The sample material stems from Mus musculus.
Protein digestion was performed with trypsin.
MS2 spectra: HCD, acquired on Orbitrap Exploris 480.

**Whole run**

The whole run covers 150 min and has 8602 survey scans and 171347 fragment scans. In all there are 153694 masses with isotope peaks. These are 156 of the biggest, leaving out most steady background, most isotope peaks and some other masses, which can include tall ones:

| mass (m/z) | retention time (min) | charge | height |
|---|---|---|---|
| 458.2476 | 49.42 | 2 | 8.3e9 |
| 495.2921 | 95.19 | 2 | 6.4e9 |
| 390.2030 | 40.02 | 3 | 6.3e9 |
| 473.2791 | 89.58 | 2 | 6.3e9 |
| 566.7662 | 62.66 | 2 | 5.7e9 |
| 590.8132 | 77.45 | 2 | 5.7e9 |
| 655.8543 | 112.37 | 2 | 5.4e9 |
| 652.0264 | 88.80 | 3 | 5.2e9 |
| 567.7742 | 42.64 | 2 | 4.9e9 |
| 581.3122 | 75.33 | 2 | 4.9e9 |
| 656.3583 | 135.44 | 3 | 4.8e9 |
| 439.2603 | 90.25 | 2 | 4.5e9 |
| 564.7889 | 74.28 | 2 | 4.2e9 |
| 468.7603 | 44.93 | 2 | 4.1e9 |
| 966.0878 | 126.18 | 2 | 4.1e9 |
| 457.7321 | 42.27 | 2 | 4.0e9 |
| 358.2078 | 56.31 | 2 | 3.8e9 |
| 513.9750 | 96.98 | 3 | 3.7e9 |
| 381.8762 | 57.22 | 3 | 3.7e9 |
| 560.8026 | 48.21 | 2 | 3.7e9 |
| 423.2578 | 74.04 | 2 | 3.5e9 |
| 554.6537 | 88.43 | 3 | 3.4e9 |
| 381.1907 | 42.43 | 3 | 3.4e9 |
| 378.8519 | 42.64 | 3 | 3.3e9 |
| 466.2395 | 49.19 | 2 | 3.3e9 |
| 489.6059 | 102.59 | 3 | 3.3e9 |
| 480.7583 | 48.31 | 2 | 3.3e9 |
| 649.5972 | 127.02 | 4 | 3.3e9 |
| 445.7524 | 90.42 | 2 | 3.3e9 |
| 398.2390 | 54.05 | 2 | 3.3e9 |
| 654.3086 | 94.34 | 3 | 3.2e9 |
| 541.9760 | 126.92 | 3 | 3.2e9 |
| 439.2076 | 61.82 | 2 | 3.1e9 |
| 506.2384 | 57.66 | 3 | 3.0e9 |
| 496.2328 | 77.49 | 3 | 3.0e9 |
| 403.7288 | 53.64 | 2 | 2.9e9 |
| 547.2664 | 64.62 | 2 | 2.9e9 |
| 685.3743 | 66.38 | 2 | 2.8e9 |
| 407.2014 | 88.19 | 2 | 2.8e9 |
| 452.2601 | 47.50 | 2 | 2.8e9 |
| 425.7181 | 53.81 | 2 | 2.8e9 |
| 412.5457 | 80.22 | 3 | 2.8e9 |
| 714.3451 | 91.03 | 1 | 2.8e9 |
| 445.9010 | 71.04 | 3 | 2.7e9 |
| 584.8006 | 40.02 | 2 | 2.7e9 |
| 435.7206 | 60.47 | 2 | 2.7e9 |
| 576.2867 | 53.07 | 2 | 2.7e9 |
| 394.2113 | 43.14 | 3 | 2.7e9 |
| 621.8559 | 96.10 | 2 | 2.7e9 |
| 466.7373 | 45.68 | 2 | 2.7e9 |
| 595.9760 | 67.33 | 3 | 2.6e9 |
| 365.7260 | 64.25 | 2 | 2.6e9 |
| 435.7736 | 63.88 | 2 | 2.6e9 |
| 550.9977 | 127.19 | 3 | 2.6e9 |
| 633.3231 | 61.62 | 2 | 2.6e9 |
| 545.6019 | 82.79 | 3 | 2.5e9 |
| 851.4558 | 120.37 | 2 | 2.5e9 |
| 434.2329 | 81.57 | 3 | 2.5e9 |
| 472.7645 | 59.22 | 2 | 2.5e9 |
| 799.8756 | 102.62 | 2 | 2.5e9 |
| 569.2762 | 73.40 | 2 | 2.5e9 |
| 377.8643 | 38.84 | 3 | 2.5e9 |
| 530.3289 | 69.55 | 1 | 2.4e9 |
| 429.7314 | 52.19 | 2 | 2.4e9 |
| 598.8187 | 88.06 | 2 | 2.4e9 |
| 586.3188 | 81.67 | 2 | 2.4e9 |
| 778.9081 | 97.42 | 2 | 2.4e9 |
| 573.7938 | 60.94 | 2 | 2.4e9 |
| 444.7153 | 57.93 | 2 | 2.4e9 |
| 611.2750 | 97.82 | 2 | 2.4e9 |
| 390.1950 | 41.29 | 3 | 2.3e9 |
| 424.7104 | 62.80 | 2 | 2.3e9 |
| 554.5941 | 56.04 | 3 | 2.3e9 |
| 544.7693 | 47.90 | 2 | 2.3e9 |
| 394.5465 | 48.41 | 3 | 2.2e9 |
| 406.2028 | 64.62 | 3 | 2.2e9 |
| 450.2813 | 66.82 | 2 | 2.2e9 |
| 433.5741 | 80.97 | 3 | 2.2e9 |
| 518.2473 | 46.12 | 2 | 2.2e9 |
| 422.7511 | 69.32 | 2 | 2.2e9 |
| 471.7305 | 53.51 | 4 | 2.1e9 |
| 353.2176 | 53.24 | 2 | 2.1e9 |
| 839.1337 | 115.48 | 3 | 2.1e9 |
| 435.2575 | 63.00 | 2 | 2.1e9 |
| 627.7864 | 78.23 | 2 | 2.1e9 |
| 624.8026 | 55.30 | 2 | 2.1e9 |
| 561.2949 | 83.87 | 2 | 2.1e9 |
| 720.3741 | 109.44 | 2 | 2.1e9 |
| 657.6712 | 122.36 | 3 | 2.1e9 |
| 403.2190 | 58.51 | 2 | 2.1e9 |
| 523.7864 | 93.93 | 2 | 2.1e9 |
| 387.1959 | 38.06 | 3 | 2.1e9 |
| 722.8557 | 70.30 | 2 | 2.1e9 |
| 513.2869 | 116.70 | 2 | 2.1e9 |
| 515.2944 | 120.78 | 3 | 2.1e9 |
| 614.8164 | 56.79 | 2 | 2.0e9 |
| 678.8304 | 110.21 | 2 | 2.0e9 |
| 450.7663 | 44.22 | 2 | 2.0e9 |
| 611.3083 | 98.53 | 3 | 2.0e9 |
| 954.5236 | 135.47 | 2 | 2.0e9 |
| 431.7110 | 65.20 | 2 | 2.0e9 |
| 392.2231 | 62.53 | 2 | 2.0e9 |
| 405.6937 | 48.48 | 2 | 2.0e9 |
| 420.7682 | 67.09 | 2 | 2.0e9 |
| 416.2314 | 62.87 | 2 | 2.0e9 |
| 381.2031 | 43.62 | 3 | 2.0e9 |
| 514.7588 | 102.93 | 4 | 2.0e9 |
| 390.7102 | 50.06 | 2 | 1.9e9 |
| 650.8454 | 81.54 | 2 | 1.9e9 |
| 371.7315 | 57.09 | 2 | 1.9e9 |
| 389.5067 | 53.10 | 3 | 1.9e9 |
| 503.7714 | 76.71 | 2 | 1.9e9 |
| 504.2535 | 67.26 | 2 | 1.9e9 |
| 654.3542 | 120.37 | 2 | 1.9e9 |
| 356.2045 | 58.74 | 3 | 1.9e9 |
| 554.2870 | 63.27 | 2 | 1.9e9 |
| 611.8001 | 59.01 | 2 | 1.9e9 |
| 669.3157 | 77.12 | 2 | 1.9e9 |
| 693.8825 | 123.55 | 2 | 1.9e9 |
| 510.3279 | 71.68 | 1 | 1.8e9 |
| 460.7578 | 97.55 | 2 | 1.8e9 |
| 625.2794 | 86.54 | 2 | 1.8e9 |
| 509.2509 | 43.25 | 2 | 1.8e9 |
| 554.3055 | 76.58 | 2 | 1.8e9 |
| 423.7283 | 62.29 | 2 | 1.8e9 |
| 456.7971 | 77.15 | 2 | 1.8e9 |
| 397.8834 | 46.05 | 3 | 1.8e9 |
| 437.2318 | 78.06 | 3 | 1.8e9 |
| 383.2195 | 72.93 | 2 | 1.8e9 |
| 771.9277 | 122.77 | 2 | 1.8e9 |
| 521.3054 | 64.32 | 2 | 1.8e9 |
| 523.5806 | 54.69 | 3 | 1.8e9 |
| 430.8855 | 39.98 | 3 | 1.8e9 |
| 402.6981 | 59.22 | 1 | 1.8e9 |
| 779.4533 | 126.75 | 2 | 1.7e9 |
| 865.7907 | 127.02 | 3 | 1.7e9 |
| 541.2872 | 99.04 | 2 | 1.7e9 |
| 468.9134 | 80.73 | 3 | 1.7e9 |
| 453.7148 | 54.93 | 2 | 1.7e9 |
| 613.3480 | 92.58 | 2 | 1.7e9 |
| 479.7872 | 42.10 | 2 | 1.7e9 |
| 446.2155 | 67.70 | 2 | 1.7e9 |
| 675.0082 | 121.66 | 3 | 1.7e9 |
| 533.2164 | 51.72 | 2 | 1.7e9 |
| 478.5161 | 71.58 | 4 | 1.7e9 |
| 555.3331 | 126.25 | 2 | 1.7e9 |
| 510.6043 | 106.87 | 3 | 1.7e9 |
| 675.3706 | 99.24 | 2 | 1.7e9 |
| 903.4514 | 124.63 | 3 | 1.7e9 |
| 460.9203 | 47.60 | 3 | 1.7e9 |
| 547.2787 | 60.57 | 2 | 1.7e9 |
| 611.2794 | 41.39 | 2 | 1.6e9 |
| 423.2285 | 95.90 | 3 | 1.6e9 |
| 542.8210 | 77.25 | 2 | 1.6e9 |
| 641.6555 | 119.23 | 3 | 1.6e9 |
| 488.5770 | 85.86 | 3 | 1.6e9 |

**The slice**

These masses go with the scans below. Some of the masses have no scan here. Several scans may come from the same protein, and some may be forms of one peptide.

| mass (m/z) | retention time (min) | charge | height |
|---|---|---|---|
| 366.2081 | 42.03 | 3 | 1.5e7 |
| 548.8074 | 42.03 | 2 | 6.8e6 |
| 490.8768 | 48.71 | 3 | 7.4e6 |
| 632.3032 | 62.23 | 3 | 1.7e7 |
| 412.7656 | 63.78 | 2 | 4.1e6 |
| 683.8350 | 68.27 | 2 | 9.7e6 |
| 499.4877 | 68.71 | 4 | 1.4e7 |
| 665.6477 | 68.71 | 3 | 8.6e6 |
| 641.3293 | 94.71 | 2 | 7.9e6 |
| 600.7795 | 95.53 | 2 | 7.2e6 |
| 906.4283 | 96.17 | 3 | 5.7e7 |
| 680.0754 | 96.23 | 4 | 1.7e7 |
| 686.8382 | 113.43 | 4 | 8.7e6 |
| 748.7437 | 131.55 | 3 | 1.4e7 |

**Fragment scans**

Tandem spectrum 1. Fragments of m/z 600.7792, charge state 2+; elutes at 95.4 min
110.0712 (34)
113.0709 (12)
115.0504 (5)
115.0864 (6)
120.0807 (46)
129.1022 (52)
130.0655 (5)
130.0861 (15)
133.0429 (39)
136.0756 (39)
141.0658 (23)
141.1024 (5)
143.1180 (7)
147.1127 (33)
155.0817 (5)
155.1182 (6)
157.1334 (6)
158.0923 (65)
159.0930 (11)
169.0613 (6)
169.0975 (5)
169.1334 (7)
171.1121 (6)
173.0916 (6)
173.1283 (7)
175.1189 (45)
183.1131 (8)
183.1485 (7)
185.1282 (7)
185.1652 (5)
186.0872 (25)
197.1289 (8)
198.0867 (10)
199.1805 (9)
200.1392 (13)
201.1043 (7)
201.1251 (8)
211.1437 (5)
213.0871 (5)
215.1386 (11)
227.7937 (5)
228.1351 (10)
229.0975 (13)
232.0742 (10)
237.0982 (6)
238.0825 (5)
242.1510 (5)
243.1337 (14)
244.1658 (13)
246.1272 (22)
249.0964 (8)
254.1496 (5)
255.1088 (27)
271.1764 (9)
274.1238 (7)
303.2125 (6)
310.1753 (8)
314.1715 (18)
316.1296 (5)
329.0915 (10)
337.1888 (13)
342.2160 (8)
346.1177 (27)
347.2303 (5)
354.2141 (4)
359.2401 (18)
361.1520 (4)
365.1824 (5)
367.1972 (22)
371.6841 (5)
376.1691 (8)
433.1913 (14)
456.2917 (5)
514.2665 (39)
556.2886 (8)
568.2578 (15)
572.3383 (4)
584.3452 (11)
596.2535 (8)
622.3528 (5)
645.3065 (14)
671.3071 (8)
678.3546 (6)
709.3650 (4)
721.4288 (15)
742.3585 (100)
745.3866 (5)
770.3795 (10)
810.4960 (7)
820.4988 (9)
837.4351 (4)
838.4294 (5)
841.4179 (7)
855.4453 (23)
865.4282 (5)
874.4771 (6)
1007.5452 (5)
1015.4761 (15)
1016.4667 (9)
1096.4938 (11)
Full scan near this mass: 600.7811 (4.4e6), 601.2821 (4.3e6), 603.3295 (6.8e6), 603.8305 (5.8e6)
Best match: NAC(cam)LPMFGYK
Certainty: firm
Identified fragments: 120.0807 = imm. F; 129.1022 = y1-H2O; 130.0861 = y1-NH3; 133.0429 = imm. C(cam); 136.0756 = imm. Y; 147.1127 = y1; 158.0923 = a2; 169.0613 = b2-NH3; 186.0872 = b2; 310.1753 = y2; 329.0915 = b3-NH3; 346.1177 = b3; 367.1972 = y3; 371.6841 = y6++; 376.1691 = internal PMF; 433.1913 = internal PMFG; 514.2665 = y4; 596.2535 = internal PMFGY; 645.3065 = y5; 742.3585 = y6; 855.4453 = y7; 1015.4761 = y8

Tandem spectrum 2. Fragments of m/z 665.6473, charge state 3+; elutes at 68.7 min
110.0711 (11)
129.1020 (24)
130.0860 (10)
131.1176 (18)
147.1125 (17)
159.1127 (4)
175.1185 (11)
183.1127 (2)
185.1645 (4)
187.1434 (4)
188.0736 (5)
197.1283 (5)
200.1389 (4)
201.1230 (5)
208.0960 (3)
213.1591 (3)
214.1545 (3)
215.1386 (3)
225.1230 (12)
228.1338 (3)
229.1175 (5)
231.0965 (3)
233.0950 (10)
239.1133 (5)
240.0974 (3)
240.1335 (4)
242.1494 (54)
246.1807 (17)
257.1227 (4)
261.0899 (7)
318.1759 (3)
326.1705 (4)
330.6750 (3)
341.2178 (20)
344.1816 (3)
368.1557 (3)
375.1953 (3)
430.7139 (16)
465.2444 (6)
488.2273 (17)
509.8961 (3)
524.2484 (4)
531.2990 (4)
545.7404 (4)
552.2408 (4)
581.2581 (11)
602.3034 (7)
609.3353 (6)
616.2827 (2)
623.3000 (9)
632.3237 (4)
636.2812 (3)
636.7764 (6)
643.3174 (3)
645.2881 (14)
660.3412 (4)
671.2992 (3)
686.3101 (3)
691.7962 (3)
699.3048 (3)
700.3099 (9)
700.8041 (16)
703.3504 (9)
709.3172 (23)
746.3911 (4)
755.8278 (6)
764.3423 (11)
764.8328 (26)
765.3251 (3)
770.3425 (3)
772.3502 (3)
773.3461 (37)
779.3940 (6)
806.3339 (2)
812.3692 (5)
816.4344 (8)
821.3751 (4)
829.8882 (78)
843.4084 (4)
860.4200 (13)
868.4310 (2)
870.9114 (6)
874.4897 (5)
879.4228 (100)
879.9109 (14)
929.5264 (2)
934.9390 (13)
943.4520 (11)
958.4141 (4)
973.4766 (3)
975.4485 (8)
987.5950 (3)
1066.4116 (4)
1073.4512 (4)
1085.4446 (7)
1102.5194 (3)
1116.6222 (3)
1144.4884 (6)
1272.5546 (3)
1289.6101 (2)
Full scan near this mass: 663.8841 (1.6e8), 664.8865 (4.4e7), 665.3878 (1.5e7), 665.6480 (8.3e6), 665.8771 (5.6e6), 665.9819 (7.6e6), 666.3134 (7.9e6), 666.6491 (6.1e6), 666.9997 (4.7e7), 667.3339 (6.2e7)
Best match: MESTEKC(cam)EAIITHFNGK
Certainty: good
Identified fragments: 110.0711 = imm. H; 129.1020 = y1-H2O; 130.0860 = y1-NH3; 147.1125 = y1; 233.0950 = a2; 261.0899 = b2; 318.1759 = y3; 465.2444 = y4; 602.3034 = y5; 703.3504 = y6; 816.4344 = y7; 929.5264 = y8; 1066.4116 = b9

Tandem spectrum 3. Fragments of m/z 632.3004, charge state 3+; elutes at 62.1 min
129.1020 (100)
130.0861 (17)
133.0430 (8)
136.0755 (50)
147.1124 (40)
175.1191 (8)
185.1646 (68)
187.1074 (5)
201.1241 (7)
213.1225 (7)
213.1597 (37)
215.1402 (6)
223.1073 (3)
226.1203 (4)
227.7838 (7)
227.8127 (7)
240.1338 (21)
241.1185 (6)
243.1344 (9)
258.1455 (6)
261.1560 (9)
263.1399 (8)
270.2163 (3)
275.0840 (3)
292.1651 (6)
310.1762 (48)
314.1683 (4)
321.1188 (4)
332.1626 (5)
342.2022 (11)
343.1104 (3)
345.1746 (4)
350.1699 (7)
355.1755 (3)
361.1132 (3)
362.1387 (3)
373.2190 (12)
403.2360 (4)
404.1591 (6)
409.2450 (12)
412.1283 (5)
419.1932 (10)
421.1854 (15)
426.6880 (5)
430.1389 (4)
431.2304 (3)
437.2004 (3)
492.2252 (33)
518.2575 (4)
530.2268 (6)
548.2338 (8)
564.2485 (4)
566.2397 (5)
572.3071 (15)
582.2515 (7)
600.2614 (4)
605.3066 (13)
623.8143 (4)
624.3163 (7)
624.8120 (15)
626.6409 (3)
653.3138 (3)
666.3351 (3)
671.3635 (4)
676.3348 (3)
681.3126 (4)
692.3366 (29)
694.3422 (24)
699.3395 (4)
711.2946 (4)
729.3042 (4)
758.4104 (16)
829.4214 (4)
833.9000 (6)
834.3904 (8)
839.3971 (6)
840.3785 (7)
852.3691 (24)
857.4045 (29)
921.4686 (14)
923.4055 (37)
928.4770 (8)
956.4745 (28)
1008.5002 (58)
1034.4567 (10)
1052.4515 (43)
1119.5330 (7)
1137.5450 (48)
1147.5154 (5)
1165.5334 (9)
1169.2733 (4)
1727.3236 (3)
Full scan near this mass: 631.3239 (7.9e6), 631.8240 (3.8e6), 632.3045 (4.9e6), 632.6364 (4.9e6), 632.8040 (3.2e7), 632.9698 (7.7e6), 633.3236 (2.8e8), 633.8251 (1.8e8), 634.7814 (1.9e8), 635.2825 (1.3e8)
Best match: no confident match
Some peaks fit a peptide that may have been co-isolated: VLEAC(cam)SIAC(cam)NK, charge 2, m/z 632.80; its peaks: 147.1124 = y1; 213.1597 = b2; 261.1560 = y2; 342.2022 = b3; 421.1854 = y3; 492.2252 = y4; 605.3066 = y5; 692.3366 = y6; 852.3691 = y7; 923.4055 = y8; 1052.4515 = y9; 1165.5334 = y10

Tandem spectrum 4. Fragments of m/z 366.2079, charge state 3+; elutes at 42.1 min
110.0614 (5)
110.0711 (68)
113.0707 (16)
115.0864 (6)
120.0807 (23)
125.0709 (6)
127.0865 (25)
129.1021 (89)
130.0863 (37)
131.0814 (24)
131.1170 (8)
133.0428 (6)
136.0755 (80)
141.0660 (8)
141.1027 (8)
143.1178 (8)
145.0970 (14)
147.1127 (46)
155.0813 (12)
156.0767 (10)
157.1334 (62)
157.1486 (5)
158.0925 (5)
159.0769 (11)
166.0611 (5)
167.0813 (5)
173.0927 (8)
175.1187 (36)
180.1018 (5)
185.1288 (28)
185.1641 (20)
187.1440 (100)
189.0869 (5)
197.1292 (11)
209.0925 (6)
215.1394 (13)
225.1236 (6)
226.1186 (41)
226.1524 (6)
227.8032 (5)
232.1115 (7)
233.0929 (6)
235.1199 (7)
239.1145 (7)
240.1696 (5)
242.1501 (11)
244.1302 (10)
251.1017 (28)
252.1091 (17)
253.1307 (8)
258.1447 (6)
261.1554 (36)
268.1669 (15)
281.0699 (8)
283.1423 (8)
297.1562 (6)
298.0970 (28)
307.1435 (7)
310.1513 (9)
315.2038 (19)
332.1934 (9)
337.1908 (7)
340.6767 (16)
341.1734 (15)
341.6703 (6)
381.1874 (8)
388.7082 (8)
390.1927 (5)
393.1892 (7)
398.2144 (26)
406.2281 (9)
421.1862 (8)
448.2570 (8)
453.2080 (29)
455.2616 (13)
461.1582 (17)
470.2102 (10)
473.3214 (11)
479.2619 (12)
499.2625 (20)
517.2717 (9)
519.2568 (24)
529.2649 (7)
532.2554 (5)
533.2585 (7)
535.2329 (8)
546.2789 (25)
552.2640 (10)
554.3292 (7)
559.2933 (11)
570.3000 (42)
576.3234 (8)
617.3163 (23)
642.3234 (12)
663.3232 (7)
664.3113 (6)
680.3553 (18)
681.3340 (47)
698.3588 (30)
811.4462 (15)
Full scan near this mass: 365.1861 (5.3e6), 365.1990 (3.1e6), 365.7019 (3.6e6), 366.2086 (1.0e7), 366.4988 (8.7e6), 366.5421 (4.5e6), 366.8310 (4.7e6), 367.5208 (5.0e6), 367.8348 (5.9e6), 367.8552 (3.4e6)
Best match: LATLQATHNK
Certainty: firm
Identified fragments: 110.0711 = imm. H; 129.1021 = y1-H2O; 130.0863 = y1-NH3; 131.0814 = y2++; 147.1127 = y1; 157.1334 = a2; 185.1288 = b2; 244.1302 = y2-NH3; 261.1554 = y2; 268.1669 = b3-H2O; 310.1513 = internal ATH; 340.6767 = y6-H2O++; 341.1734 = y6-NH3++; 381.1874 = y3-NH3; 398.2144 = y3; 406.2281 = y7++; 499.2625 = y4; 570.3000 = y5; 681.3340 = y6-NH3; 698.3588 = y6; 811.4462 = y7

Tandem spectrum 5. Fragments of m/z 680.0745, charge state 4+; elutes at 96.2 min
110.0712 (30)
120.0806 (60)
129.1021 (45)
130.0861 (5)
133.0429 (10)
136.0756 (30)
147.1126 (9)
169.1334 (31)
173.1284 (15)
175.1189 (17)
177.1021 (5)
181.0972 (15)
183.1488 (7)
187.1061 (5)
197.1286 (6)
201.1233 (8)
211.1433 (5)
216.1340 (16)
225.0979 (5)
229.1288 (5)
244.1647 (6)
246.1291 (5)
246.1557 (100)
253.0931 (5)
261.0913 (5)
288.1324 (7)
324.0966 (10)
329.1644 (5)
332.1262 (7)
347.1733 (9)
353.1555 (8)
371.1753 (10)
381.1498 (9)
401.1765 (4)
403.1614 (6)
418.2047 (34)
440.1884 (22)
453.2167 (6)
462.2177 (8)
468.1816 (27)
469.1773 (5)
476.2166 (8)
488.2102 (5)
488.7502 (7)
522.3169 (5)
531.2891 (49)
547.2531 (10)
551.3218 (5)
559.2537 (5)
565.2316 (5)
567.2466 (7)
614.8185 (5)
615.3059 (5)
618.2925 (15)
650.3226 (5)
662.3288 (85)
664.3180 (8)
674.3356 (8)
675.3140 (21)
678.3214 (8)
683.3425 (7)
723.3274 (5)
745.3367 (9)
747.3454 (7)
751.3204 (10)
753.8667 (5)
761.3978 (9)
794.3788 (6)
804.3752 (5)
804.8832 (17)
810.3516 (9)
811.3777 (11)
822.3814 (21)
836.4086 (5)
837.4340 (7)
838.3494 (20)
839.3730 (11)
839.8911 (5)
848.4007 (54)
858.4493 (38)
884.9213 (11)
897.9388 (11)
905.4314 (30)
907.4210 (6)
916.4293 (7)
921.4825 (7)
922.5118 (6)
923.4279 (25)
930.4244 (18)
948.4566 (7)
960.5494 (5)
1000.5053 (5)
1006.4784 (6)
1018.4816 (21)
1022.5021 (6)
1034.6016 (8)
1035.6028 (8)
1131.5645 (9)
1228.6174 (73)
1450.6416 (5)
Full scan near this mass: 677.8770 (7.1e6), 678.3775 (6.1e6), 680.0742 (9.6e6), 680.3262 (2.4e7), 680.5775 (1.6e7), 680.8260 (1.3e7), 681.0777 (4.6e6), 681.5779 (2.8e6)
Best match: SKMEAAGFTVSGADHPIC(cam)PVMLGDAR
Certainty: firm
Identified fragments: 110.0712 = imm. H; 120.0806 = imm. F; 133.0429 = imm. C(cam); 169.1334 = internal PV-CO; 173.1284 = internal TV-CO; 175.1189 = y1; 181.0972 = y3++; 183.1488 = internal PI-CO; 187.1061 = internal VS; 197.1286 = internal PV; 201.1233 = internal TV; 211.1433 = internal PI; 216.1340 = b2; 225.0979 = internal DH-CO; 229.1288 = y2-NH3; 246.1557 = y2; 253.0931 = internal DH; 261.0913 = internal ME; 329.1644 = b3-H2O; 332.1262 = internal MEA; 347.1733 = b3; 371.1753 = internal PIC(cam); 381.1498 = internal GADH; 401.1765 = y4-NH3; 403.1614 = internal MEAA; 418.2047 = y4; 453.2167 = b9-H2O++; 462.2177 = b9++; 476.2166 = b4; 531.2891 = y5; 547.2531 = b5; 614.8185 = y11++; 618.2925 = b6; 662.3288 = y6; 674.3356 = y12-H2O++; 675.3140 = b7; 683.3425 = y12++; 745.3367 = b15++; 761.3978 = y7; 804.3752 = b8-H2O; 804.8832 = y15++; 822.3814 = b8; 839.8911 = y16-NH3++; 848.4007 = y16++; 858.4493 = y8; 897.9388 = y17++; 923.4279 = b9; 930.4244 = b18++; 948.4566 = y18++; 1018.4816 = y9; 1022.5021 = b10; 1131.5645 = y10; 1228.6174 = y11

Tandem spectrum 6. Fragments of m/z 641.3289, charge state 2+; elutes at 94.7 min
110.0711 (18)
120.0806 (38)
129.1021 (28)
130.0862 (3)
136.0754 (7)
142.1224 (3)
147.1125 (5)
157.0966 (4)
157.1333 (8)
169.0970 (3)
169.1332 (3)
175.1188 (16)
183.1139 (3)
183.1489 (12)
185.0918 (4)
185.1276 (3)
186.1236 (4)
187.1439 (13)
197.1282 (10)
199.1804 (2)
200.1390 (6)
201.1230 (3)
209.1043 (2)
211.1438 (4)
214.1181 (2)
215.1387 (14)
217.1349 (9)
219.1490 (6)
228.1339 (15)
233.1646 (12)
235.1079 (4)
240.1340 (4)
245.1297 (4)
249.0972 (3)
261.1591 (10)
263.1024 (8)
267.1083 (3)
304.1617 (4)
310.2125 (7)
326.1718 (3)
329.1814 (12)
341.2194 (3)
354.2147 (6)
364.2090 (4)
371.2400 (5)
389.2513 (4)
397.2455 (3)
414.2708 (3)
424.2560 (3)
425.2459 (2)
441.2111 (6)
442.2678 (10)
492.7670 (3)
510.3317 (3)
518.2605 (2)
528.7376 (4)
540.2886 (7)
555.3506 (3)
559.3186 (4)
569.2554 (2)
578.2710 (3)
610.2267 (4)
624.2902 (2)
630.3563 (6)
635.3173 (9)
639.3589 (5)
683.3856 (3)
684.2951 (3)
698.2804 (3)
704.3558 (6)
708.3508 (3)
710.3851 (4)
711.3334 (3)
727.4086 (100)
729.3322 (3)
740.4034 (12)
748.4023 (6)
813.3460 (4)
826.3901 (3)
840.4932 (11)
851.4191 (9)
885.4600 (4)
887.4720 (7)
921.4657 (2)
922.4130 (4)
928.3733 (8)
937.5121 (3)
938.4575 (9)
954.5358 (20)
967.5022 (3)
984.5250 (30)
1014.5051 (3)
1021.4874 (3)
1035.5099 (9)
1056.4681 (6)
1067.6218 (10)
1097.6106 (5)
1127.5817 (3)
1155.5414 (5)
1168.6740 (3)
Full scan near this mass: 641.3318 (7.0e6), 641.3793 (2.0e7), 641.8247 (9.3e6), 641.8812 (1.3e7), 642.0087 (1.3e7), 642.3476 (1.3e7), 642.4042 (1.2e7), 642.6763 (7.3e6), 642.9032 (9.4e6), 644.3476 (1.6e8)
Best match: FVPSFSAEIER
Certainty: good
Identified fragments: 120.0806 = imm. F; 175.1188 = y1; 219.1490 = a2; 304.1617 = y2; 518.2605 = y9++; 704.3558 = y6; 851.4191 = y7; 938.4575 = y8; 1035.5099 = y9
Probable second peptide in the scan: ITLNLPASTPVR, charge 2, m/z 641.38; its peaks: 215.1387 = b2; 371.2400 = y3; 442.2678 = b4; 555.3506 = b5; 559.3186 = y5; 630.3563 = y6; 727.4086 = y7; 840.4932 = y8; 954.5358 = y9; 1067.6218 = y10; 1168.6740 = y11

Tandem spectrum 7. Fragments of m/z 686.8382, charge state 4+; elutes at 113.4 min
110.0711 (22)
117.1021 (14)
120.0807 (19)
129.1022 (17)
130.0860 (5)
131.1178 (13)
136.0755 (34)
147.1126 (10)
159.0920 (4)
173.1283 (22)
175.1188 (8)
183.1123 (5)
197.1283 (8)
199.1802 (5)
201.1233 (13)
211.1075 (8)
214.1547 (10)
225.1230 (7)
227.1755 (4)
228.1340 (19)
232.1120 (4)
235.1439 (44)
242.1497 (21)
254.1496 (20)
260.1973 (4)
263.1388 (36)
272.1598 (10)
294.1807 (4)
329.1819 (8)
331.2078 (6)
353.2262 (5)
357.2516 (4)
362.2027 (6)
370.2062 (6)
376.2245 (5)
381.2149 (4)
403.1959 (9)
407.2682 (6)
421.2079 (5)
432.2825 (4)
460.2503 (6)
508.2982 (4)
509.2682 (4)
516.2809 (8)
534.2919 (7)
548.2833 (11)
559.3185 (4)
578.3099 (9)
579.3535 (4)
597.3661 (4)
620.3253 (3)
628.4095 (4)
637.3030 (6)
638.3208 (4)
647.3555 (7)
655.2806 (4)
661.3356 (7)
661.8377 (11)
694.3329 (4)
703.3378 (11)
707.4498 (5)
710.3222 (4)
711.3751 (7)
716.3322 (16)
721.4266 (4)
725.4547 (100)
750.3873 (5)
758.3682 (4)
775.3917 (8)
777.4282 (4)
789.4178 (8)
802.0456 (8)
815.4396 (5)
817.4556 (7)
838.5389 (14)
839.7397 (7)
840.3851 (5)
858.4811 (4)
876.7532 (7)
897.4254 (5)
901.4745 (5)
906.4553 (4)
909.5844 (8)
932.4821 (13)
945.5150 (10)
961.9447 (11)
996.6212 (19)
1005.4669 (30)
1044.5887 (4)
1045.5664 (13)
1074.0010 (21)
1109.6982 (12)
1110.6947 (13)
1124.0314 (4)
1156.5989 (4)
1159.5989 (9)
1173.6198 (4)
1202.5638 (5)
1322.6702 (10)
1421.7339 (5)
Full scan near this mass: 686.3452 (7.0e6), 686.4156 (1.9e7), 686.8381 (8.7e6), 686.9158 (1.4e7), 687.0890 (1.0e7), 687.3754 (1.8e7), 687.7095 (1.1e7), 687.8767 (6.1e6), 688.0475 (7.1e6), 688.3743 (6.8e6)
Best match: VQISAVHSEEDIDRC(cam)VEAFVEVGR
Certainty: firm
Identified fragments: 110.0711 = imm. H; 120.0807 = imm. F; 175.1188 = y1; 211.1075 = b2-NH3; 228.1340 = b2; 254.1496 = internal ISA-H2O; 272.1598 = internal ISA; 331.2078 = y3; 460.2503 = y4; 559.3185 = y5; 661.3356 = y11++; 703.3378 = b13-H2O++; 716.3322 = y18+++; 775.3917 = y13++; 777.4282 = y7; 802.0456 = y21+++; 839.7397 = y22+++; 897.4254 = y15++; 906.4553 = y8; 961.9447 = y16++; 1005.4669 = y17++; 1074.0010 = y18++; 1202.5638 = y21++
Probable second peptide in the scan: SIQLDGLVWGASK, charge 2, m/z 687.37; its peaks: 147.1126 = y1; 201.1233 = b2; 329.1819 = b3; 362.2027 = y4; 548.2833 = y5; 817.4556 = y8; 932.4821 = y9; 1045.5664 = y10; 1173.6198 = y11

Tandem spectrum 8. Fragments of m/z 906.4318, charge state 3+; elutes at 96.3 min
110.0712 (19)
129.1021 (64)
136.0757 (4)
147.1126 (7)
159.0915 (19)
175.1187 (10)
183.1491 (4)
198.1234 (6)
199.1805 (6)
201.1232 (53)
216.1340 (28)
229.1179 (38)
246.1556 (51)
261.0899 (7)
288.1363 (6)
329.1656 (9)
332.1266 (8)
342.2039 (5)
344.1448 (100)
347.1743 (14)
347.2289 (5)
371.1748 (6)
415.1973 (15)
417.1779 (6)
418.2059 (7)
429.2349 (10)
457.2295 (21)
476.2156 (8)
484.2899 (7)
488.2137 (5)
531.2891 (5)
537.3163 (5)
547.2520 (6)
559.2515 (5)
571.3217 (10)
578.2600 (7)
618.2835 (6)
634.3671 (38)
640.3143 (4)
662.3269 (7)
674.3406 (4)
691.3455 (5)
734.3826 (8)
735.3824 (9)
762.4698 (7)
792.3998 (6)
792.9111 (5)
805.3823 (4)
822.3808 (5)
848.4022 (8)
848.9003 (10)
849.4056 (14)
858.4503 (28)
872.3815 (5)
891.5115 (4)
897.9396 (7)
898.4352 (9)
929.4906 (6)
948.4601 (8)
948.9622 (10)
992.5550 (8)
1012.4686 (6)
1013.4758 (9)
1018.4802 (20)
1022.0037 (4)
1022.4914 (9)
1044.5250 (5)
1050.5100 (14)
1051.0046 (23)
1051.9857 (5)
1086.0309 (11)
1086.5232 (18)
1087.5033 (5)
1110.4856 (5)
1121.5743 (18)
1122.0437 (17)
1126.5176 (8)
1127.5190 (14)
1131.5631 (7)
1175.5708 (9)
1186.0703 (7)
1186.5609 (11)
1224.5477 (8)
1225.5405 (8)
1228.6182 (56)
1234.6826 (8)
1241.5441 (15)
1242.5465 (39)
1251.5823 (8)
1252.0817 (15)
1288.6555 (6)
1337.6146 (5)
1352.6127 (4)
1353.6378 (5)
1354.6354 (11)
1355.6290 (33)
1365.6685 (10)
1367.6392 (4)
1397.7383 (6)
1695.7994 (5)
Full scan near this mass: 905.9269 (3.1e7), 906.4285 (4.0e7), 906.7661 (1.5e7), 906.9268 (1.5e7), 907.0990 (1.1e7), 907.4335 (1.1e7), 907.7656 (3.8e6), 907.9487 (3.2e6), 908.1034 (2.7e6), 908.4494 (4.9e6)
Same neutral mass as scan 5, in a different charge state and at about the same time. Shared peaks include that scan's y6, y8, y9, y10, y11, y16++, y17++ and y18++.
Best match: SKMEAAGFTVSGADHPIC(cam)PVMLGDAR
Certainty: firm
Identified fragments: 110.0712 = imm. H; 175.1187 = y1; 198.1234 = b2-H2O; 216.1340 = b2; 246.1556 = y2; 329.1656 = b3-H2O; 332.1266 = internal MEA; 347.1743 = b3; 371.1748 = internal PIC(cam); 417.1779 = internal MLGD; 418.2059 = y4; 476.2156 = b4; 531.2891 = y5; 547.2520 = b5; 618.2835 = b6; 662.3269 = y6; 674.3406 = y12-H2O++; 822.3808 = b8; 848.4022 = y16++; 848.9003 = y16++ isotope; 849.4056 = y16++ 2nd isotope; 858.4503 = y8; 897.9396 = y17++; 898.4352 = y17++ isotope; 948.4601 = y18++; 948.9622 = y18++ isotope; 1013.4758 = y19-NH3++; 1018.4802 = y9; 1022.0037 = y19++; 1022.4914 = b10; 1050.5100 = y20++; 1051.0046 = y20++ isotope; 1086.0309 = y21++; 1086.5232 = y21++ isotope; 1131.5631 = y10; 1186.0703 = y23++; 1228.6182 = y11; 1251.5823 = y24++; 1252.0817 = y24++ isotope; 1352.6127 = b14; 1365.6685 = y12; 1695.7994 = y16

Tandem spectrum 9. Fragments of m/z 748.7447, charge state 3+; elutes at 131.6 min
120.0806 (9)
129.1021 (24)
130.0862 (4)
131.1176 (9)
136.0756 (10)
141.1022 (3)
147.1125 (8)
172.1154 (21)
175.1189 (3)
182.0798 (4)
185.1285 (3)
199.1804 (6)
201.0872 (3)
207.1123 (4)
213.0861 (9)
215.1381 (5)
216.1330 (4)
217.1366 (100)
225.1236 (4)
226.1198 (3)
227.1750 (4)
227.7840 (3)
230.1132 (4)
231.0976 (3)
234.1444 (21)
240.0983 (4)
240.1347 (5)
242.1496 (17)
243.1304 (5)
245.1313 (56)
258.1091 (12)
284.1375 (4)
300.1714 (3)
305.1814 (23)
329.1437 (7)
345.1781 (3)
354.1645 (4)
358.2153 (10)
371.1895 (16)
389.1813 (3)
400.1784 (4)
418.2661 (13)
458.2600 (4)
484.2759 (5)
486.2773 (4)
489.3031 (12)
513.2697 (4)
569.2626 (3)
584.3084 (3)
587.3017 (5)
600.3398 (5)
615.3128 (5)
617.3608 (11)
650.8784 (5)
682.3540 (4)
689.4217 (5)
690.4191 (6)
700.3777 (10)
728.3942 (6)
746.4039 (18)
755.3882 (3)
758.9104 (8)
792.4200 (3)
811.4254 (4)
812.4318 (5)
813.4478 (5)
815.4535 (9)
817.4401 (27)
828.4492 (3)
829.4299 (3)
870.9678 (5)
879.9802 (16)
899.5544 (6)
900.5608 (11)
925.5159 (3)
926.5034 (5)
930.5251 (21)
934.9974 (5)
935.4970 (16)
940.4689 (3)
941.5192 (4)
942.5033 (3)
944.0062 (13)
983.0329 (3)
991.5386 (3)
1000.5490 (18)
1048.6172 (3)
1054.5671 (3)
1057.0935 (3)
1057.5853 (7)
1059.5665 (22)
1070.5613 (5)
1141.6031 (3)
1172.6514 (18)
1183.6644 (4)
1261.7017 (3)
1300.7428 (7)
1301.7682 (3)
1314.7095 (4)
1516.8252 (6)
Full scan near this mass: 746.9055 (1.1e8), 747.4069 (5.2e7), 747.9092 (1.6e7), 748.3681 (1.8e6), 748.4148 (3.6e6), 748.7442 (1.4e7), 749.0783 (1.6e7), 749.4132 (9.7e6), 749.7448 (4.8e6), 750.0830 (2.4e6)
Best match: MLLQELSEKLELAEQALASK
Certainty: firm
Identified fragments: 129.1021 = y1-H2O; 130.0862 = y1-NH3; 147.1125 = y1; 185.1285 = internal LA; 199.1804 = internal LL-CO; 201.0872 = internal AE; 216.1330 = y2-H2O; 217.1366 = a2; 227.1750 = internal LL; 230.1132 = internal QE-CO; 234.1444 = y2; 240.0983 = internal QE-H2O; 242.1496 = internal LQ; 245.1313 = b2; 258.1091 = internal QE; 305.1814 = y3; 329.1437 = internal AEQ; 345.1781 = internal SEK; 358.2153 = b3; 371.1895 = internal LQE; 418.2661 = y4; 458.2600 = internal LSEK; 484.2759 = internal LLQE; 486.2773 = b4; 489.3031 = y5; 600.3398 = y6-NH3; 615.3128 = b5; 617.3608 = y6; 650.8784 = y12++; 728.3942 = b6; 746.4039 = y7; 758.9104 = y14++; 815.4535 = y15++; 817.4401 = y8; 870.9678 = y16-H2O++; 879.9802 = y16++; 930.5251 = y9; 934.9974 = y17-H2O++; 935.4970 = y17-NH3++; 944.0062 = y17++; 991.5386 = y18-H2O++; 1000.5490 = y18++; 1054.5671 = b9-H2O; 1057.0935 = y19++; 1059.5665 = y10; 1172.6514 = y11; 1300.7428 = y12; 1516.8252 = y14

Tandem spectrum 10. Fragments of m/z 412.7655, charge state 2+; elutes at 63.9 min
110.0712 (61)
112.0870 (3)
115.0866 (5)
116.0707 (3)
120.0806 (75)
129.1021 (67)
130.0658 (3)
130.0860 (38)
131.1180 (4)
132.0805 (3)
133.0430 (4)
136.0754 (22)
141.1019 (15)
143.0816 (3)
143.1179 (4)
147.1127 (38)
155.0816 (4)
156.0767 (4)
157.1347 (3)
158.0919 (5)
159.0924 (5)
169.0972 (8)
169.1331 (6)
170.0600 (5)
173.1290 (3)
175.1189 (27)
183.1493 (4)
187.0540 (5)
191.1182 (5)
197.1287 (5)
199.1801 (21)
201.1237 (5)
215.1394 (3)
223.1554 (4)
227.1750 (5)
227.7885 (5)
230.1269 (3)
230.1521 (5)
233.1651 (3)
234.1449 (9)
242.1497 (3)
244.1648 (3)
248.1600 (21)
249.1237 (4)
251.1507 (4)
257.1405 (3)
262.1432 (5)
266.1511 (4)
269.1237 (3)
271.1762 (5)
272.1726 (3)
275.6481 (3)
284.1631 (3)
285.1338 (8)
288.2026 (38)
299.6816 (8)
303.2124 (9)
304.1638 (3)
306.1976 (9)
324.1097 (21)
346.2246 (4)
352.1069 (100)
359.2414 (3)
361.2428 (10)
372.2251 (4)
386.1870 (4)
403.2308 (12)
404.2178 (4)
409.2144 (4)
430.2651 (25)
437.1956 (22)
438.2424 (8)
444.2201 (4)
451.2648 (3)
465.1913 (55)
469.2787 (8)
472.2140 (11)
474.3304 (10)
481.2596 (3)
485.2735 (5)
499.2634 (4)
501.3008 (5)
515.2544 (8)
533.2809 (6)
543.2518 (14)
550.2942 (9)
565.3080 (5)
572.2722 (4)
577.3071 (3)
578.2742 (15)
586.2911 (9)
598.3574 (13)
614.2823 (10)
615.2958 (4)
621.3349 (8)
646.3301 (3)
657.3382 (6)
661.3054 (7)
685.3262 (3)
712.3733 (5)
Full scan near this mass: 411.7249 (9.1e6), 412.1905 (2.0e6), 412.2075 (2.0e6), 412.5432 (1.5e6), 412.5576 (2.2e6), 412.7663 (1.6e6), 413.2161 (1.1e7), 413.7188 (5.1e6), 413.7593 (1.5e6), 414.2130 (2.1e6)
Best match: LLPAPVSK
Certainty: fair
Identified fragments: 129.1021 = y1-H2O; 130.0860 = y1-NH3; 147.1127 = y1; 199.1801 = a2; 227.1750 = b2; 234.1449 = y2; 242.1497 = y5-H2O++; 299.6816 = y6++; 430.2651 = y4; 501.3008 = y5; 598.3574 = y6

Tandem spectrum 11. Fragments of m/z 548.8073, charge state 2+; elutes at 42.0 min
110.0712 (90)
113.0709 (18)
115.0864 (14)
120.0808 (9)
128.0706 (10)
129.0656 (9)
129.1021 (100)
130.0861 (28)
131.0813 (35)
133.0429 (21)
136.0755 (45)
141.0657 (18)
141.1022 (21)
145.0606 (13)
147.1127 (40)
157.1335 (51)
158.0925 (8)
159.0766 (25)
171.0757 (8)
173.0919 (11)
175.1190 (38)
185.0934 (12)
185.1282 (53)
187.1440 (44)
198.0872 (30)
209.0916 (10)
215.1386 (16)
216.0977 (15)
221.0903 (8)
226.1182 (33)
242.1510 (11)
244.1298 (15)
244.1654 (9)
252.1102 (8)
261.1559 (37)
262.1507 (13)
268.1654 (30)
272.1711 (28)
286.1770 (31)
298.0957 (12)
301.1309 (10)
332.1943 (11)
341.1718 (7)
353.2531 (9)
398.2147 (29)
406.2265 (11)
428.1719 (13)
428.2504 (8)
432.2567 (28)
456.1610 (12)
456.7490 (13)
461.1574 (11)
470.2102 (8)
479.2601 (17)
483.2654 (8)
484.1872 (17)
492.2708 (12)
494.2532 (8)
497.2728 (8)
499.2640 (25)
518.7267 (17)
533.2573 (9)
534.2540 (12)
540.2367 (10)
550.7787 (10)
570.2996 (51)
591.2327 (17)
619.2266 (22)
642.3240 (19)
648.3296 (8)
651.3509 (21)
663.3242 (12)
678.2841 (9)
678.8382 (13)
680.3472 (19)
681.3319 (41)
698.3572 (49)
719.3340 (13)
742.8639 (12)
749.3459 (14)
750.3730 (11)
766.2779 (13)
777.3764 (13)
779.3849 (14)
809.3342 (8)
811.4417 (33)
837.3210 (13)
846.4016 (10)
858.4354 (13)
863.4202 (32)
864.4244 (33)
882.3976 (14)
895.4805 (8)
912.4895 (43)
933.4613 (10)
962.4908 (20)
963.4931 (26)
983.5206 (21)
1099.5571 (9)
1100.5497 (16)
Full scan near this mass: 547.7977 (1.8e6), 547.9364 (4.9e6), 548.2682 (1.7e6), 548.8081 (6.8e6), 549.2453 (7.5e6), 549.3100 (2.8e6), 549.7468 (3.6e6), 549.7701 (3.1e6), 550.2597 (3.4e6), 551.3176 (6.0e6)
The same neutral mass as scan 4, at another charge and at about the same time. Recurring here: scan 4's y1, y2, y3, y4, y5, y6, y7 and y7++.
Best match: LATLQATHNK
Certainty: firm
Identified fragments: 110.0712 = imm. H; 129.1021 = y1-H2O; 130.0861 = y1-NH3; 147.1127 = y1; 157.1335 = a2; 185.1282 = b2; 244.1298 = y2-NH3; 261.1559 = y2; 268.1654 = b3-H2O; 286.1770 = b3; 341.1718 = y6-NH3++; 398.2147 = y3; 406.2265 = y7++; 456.7490 = y8++; 483.2654 = y9-H2O++; 492.2708 = y9++; 499.2640 = y4; 570.2996 = y5; 680.3472 = y6-H2O; 681.3319 = y6-NH3; 698.3572 = y6; 811.4417 = y7; 912.4895 = y8; 983.5206 = y9
Probable second peptide in the scan: GTC(cam)HYFANK, charge 2, m/z 549.25; its peaks: 159.0766 = b2; 332.1943 = y3; 479.2601 = y4; 619.2266 = b5; 642.3240 = y5; 779.3849 = y6

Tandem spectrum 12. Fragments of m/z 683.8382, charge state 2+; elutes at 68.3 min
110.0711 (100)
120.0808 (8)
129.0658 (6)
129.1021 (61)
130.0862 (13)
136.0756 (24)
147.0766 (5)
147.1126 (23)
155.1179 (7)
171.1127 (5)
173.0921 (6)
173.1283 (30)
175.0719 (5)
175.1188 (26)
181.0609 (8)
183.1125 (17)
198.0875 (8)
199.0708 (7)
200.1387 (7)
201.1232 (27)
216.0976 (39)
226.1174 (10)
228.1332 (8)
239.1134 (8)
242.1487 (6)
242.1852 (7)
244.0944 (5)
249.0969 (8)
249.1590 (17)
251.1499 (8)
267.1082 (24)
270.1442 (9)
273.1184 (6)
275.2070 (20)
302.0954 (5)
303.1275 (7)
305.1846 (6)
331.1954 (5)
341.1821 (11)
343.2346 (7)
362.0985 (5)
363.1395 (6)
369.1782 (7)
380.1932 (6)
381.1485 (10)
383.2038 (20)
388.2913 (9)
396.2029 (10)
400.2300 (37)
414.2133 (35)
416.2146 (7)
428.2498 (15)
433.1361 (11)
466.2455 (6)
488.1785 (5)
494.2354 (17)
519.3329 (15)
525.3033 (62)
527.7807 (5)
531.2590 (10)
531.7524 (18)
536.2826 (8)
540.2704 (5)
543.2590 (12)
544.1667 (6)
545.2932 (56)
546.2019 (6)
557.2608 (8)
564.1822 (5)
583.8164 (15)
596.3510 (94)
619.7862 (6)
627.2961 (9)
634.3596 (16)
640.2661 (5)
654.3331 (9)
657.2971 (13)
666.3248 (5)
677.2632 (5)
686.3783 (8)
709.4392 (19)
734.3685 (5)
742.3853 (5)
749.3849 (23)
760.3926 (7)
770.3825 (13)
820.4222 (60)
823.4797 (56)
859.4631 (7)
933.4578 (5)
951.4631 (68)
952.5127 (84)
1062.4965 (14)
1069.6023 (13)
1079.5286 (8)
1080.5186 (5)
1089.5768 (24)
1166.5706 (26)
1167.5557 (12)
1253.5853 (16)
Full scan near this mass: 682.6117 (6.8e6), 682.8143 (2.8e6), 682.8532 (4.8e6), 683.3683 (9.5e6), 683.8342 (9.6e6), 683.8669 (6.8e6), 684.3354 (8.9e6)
Best match: LSSQMADDMLKK
Certainty: firm
Identified fragments: 129.1021 = y1-H2O; 130.0862 = y1-NH3; 147.1126 = y1; 173.1283 = a2; 183.1125 = b2-H2O; 201.1232 = b2; 270.1442 = b3-H2O; 275.2070 = y2; 302.0954 = internal ADD; 303.1275 = internal SSQ; 362.0985 = internal DDM; 388.2913 = y3; 416.2146 = b4; 433.1361 = internal MADD; 519.3329 = y4; 531.2590 = y9-H2O++; 531.7524 = y9-NH3++; 627.2961 = y11++; 634.3596 = y5; 749.3849 = y6; 820.4222 = y7; 933.4578 = y8-H2O; 951.4631 = y8; 1062.4965 = y9-NH3; 1079.5286 = y9; 1253.5853 = y11
Probable second peptide in the scan: YLHENLPVPQR, charge 2, m/z 683.37; its peaks: 175.1188 = y1; 400.2300 = y3; 414.2133 = b3; 543.2590 = b4; 596.3510 = y5; 657.2971 = b5; 709.4392 = y6; 770.3825 = b6; 823.4797 = y7; 1089.5768 = y9

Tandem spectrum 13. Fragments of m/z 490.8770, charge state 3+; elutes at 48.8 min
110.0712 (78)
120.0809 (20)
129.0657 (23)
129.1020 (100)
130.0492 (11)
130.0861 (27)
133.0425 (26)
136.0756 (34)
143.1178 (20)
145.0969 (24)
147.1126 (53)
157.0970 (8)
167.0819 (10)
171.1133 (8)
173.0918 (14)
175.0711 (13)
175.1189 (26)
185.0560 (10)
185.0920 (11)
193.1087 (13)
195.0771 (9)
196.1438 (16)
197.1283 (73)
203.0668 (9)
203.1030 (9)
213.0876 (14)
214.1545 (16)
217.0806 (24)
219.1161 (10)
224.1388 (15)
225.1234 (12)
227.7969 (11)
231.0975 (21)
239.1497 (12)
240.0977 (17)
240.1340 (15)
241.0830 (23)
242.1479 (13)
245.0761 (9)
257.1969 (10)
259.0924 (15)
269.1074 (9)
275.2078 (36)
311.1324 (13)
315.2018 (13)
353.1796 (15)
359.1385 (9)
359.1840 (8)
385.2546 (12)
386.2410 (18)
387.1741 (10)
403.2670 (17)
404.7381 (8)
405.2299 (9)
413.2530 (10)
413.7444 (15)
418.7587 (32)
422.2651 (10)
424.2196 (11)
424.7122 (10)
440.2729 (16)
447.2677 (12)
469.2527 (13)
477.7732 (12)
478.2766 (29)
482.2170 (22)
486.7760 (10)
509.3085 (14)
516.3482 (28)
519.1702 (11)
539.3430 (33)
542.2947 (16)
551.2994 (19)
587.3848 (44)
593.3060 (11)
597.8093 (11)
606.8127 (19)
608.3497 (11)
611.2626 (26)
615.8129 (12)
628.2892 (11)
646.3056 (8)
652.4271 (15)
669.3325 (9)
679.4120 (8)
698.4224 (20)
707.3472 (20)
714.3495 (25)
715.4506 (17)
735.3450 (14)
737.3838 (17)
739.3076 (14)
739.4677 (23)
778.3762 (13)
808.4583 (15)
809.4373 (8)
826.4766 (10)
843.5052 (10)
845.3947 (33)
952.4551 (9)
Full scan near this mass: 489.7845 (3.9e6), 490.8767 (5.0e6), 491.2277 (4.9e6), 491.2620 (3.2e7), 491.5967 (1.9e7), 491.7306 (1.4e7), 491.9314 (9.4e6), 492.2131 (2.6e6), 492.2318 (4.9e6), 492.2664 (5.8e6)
Best match: C(cam)PTC(cam)PDAC(cam)SFKK
Certainty: good
Identified fragments: 120.0809 = imm. F; 129.1020 = y1-H2O; 130.0861 = y1-NH3; 133.0425 = a1; 147.1126 = y1; 257.1969 = y2-H2O; 275.2078 = y2; 359.1385 = b3; 509.3085 = y4; 519.1702 = b4; 669.3325 = y5; 952.4551 = y8
Probable second peptide in the scan: QLEEEQQALQKK, charge 3, m/z 491.26; its peaks: 242.1479 = b2; 403.2670 = y3; 516.3482 = y4; 587.3848 = y5; 715.4506 = y6; 843.5052 = y7

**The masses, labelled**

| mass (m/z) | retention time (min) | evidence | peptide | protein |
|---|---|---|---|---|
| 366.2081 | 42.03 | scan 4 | LATLQATHNK | Optn |
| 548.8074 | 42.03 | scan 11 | LATLQATHNK | Optn |
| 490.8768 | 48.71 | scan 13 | C(cam)PTC(cam)PDAC(cam)SFKK | Itgb3 |
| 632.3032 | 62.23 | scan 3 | unassigned | - |
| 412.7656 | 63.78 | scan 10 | LLPAPVSK (uncertain) | Orc2, if the peptide is right |
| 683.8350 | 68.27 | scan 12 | LSSQMADDMLKK | Gcat |
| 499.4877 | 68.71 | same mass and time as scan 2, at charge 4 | MESTEKC(cam)EAIITHFNGK | Rbms2 |
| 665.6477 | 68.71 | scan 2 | MESTEKC(cam)EAIITHFNGK | Rbms2 |
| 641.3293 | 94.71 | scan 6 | FVPSFSAEIER | Orc2 |
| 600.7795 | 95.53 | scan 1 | NAC(cam)LPMFGYK | Itgb3 |
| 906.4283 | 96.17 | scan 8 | SKMEAAGFTVSGADHPIC(cam)PVMLGDAR | Gcat |
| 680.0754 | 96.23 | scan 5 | SKMEAAGFTVSGADHPIC(cam)PVMLGDAR | Gcat |
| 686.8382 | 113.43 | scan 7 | VQISAVHSEEDIDRC(cam)VEAFVEVGR | Gcat |
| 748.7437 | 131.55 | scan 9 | MLLQELSEKLELAEQALASK | Optn |

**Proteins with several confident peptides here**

- Scans 1 and 13: 2 peptides of Integrin beta-3 (Itgb3, O54890). These scans cover residues 207-216 and 626-637 of its 787 residues.
- Scans 4, 9 and 11: 2 peptides of Optineurin (Optn, Q8K3K8). These scans cover residues 389-398 and 424-443 of its 584 residues.
- Scans 5, 7, 8 and 12: 3 peptides of 2-amino-3-ketobutyrate coenzyme A ligase, mitochondrial (Gcat, O88986). These scans cover residues 329-366 and 387-410 of its 416 residues.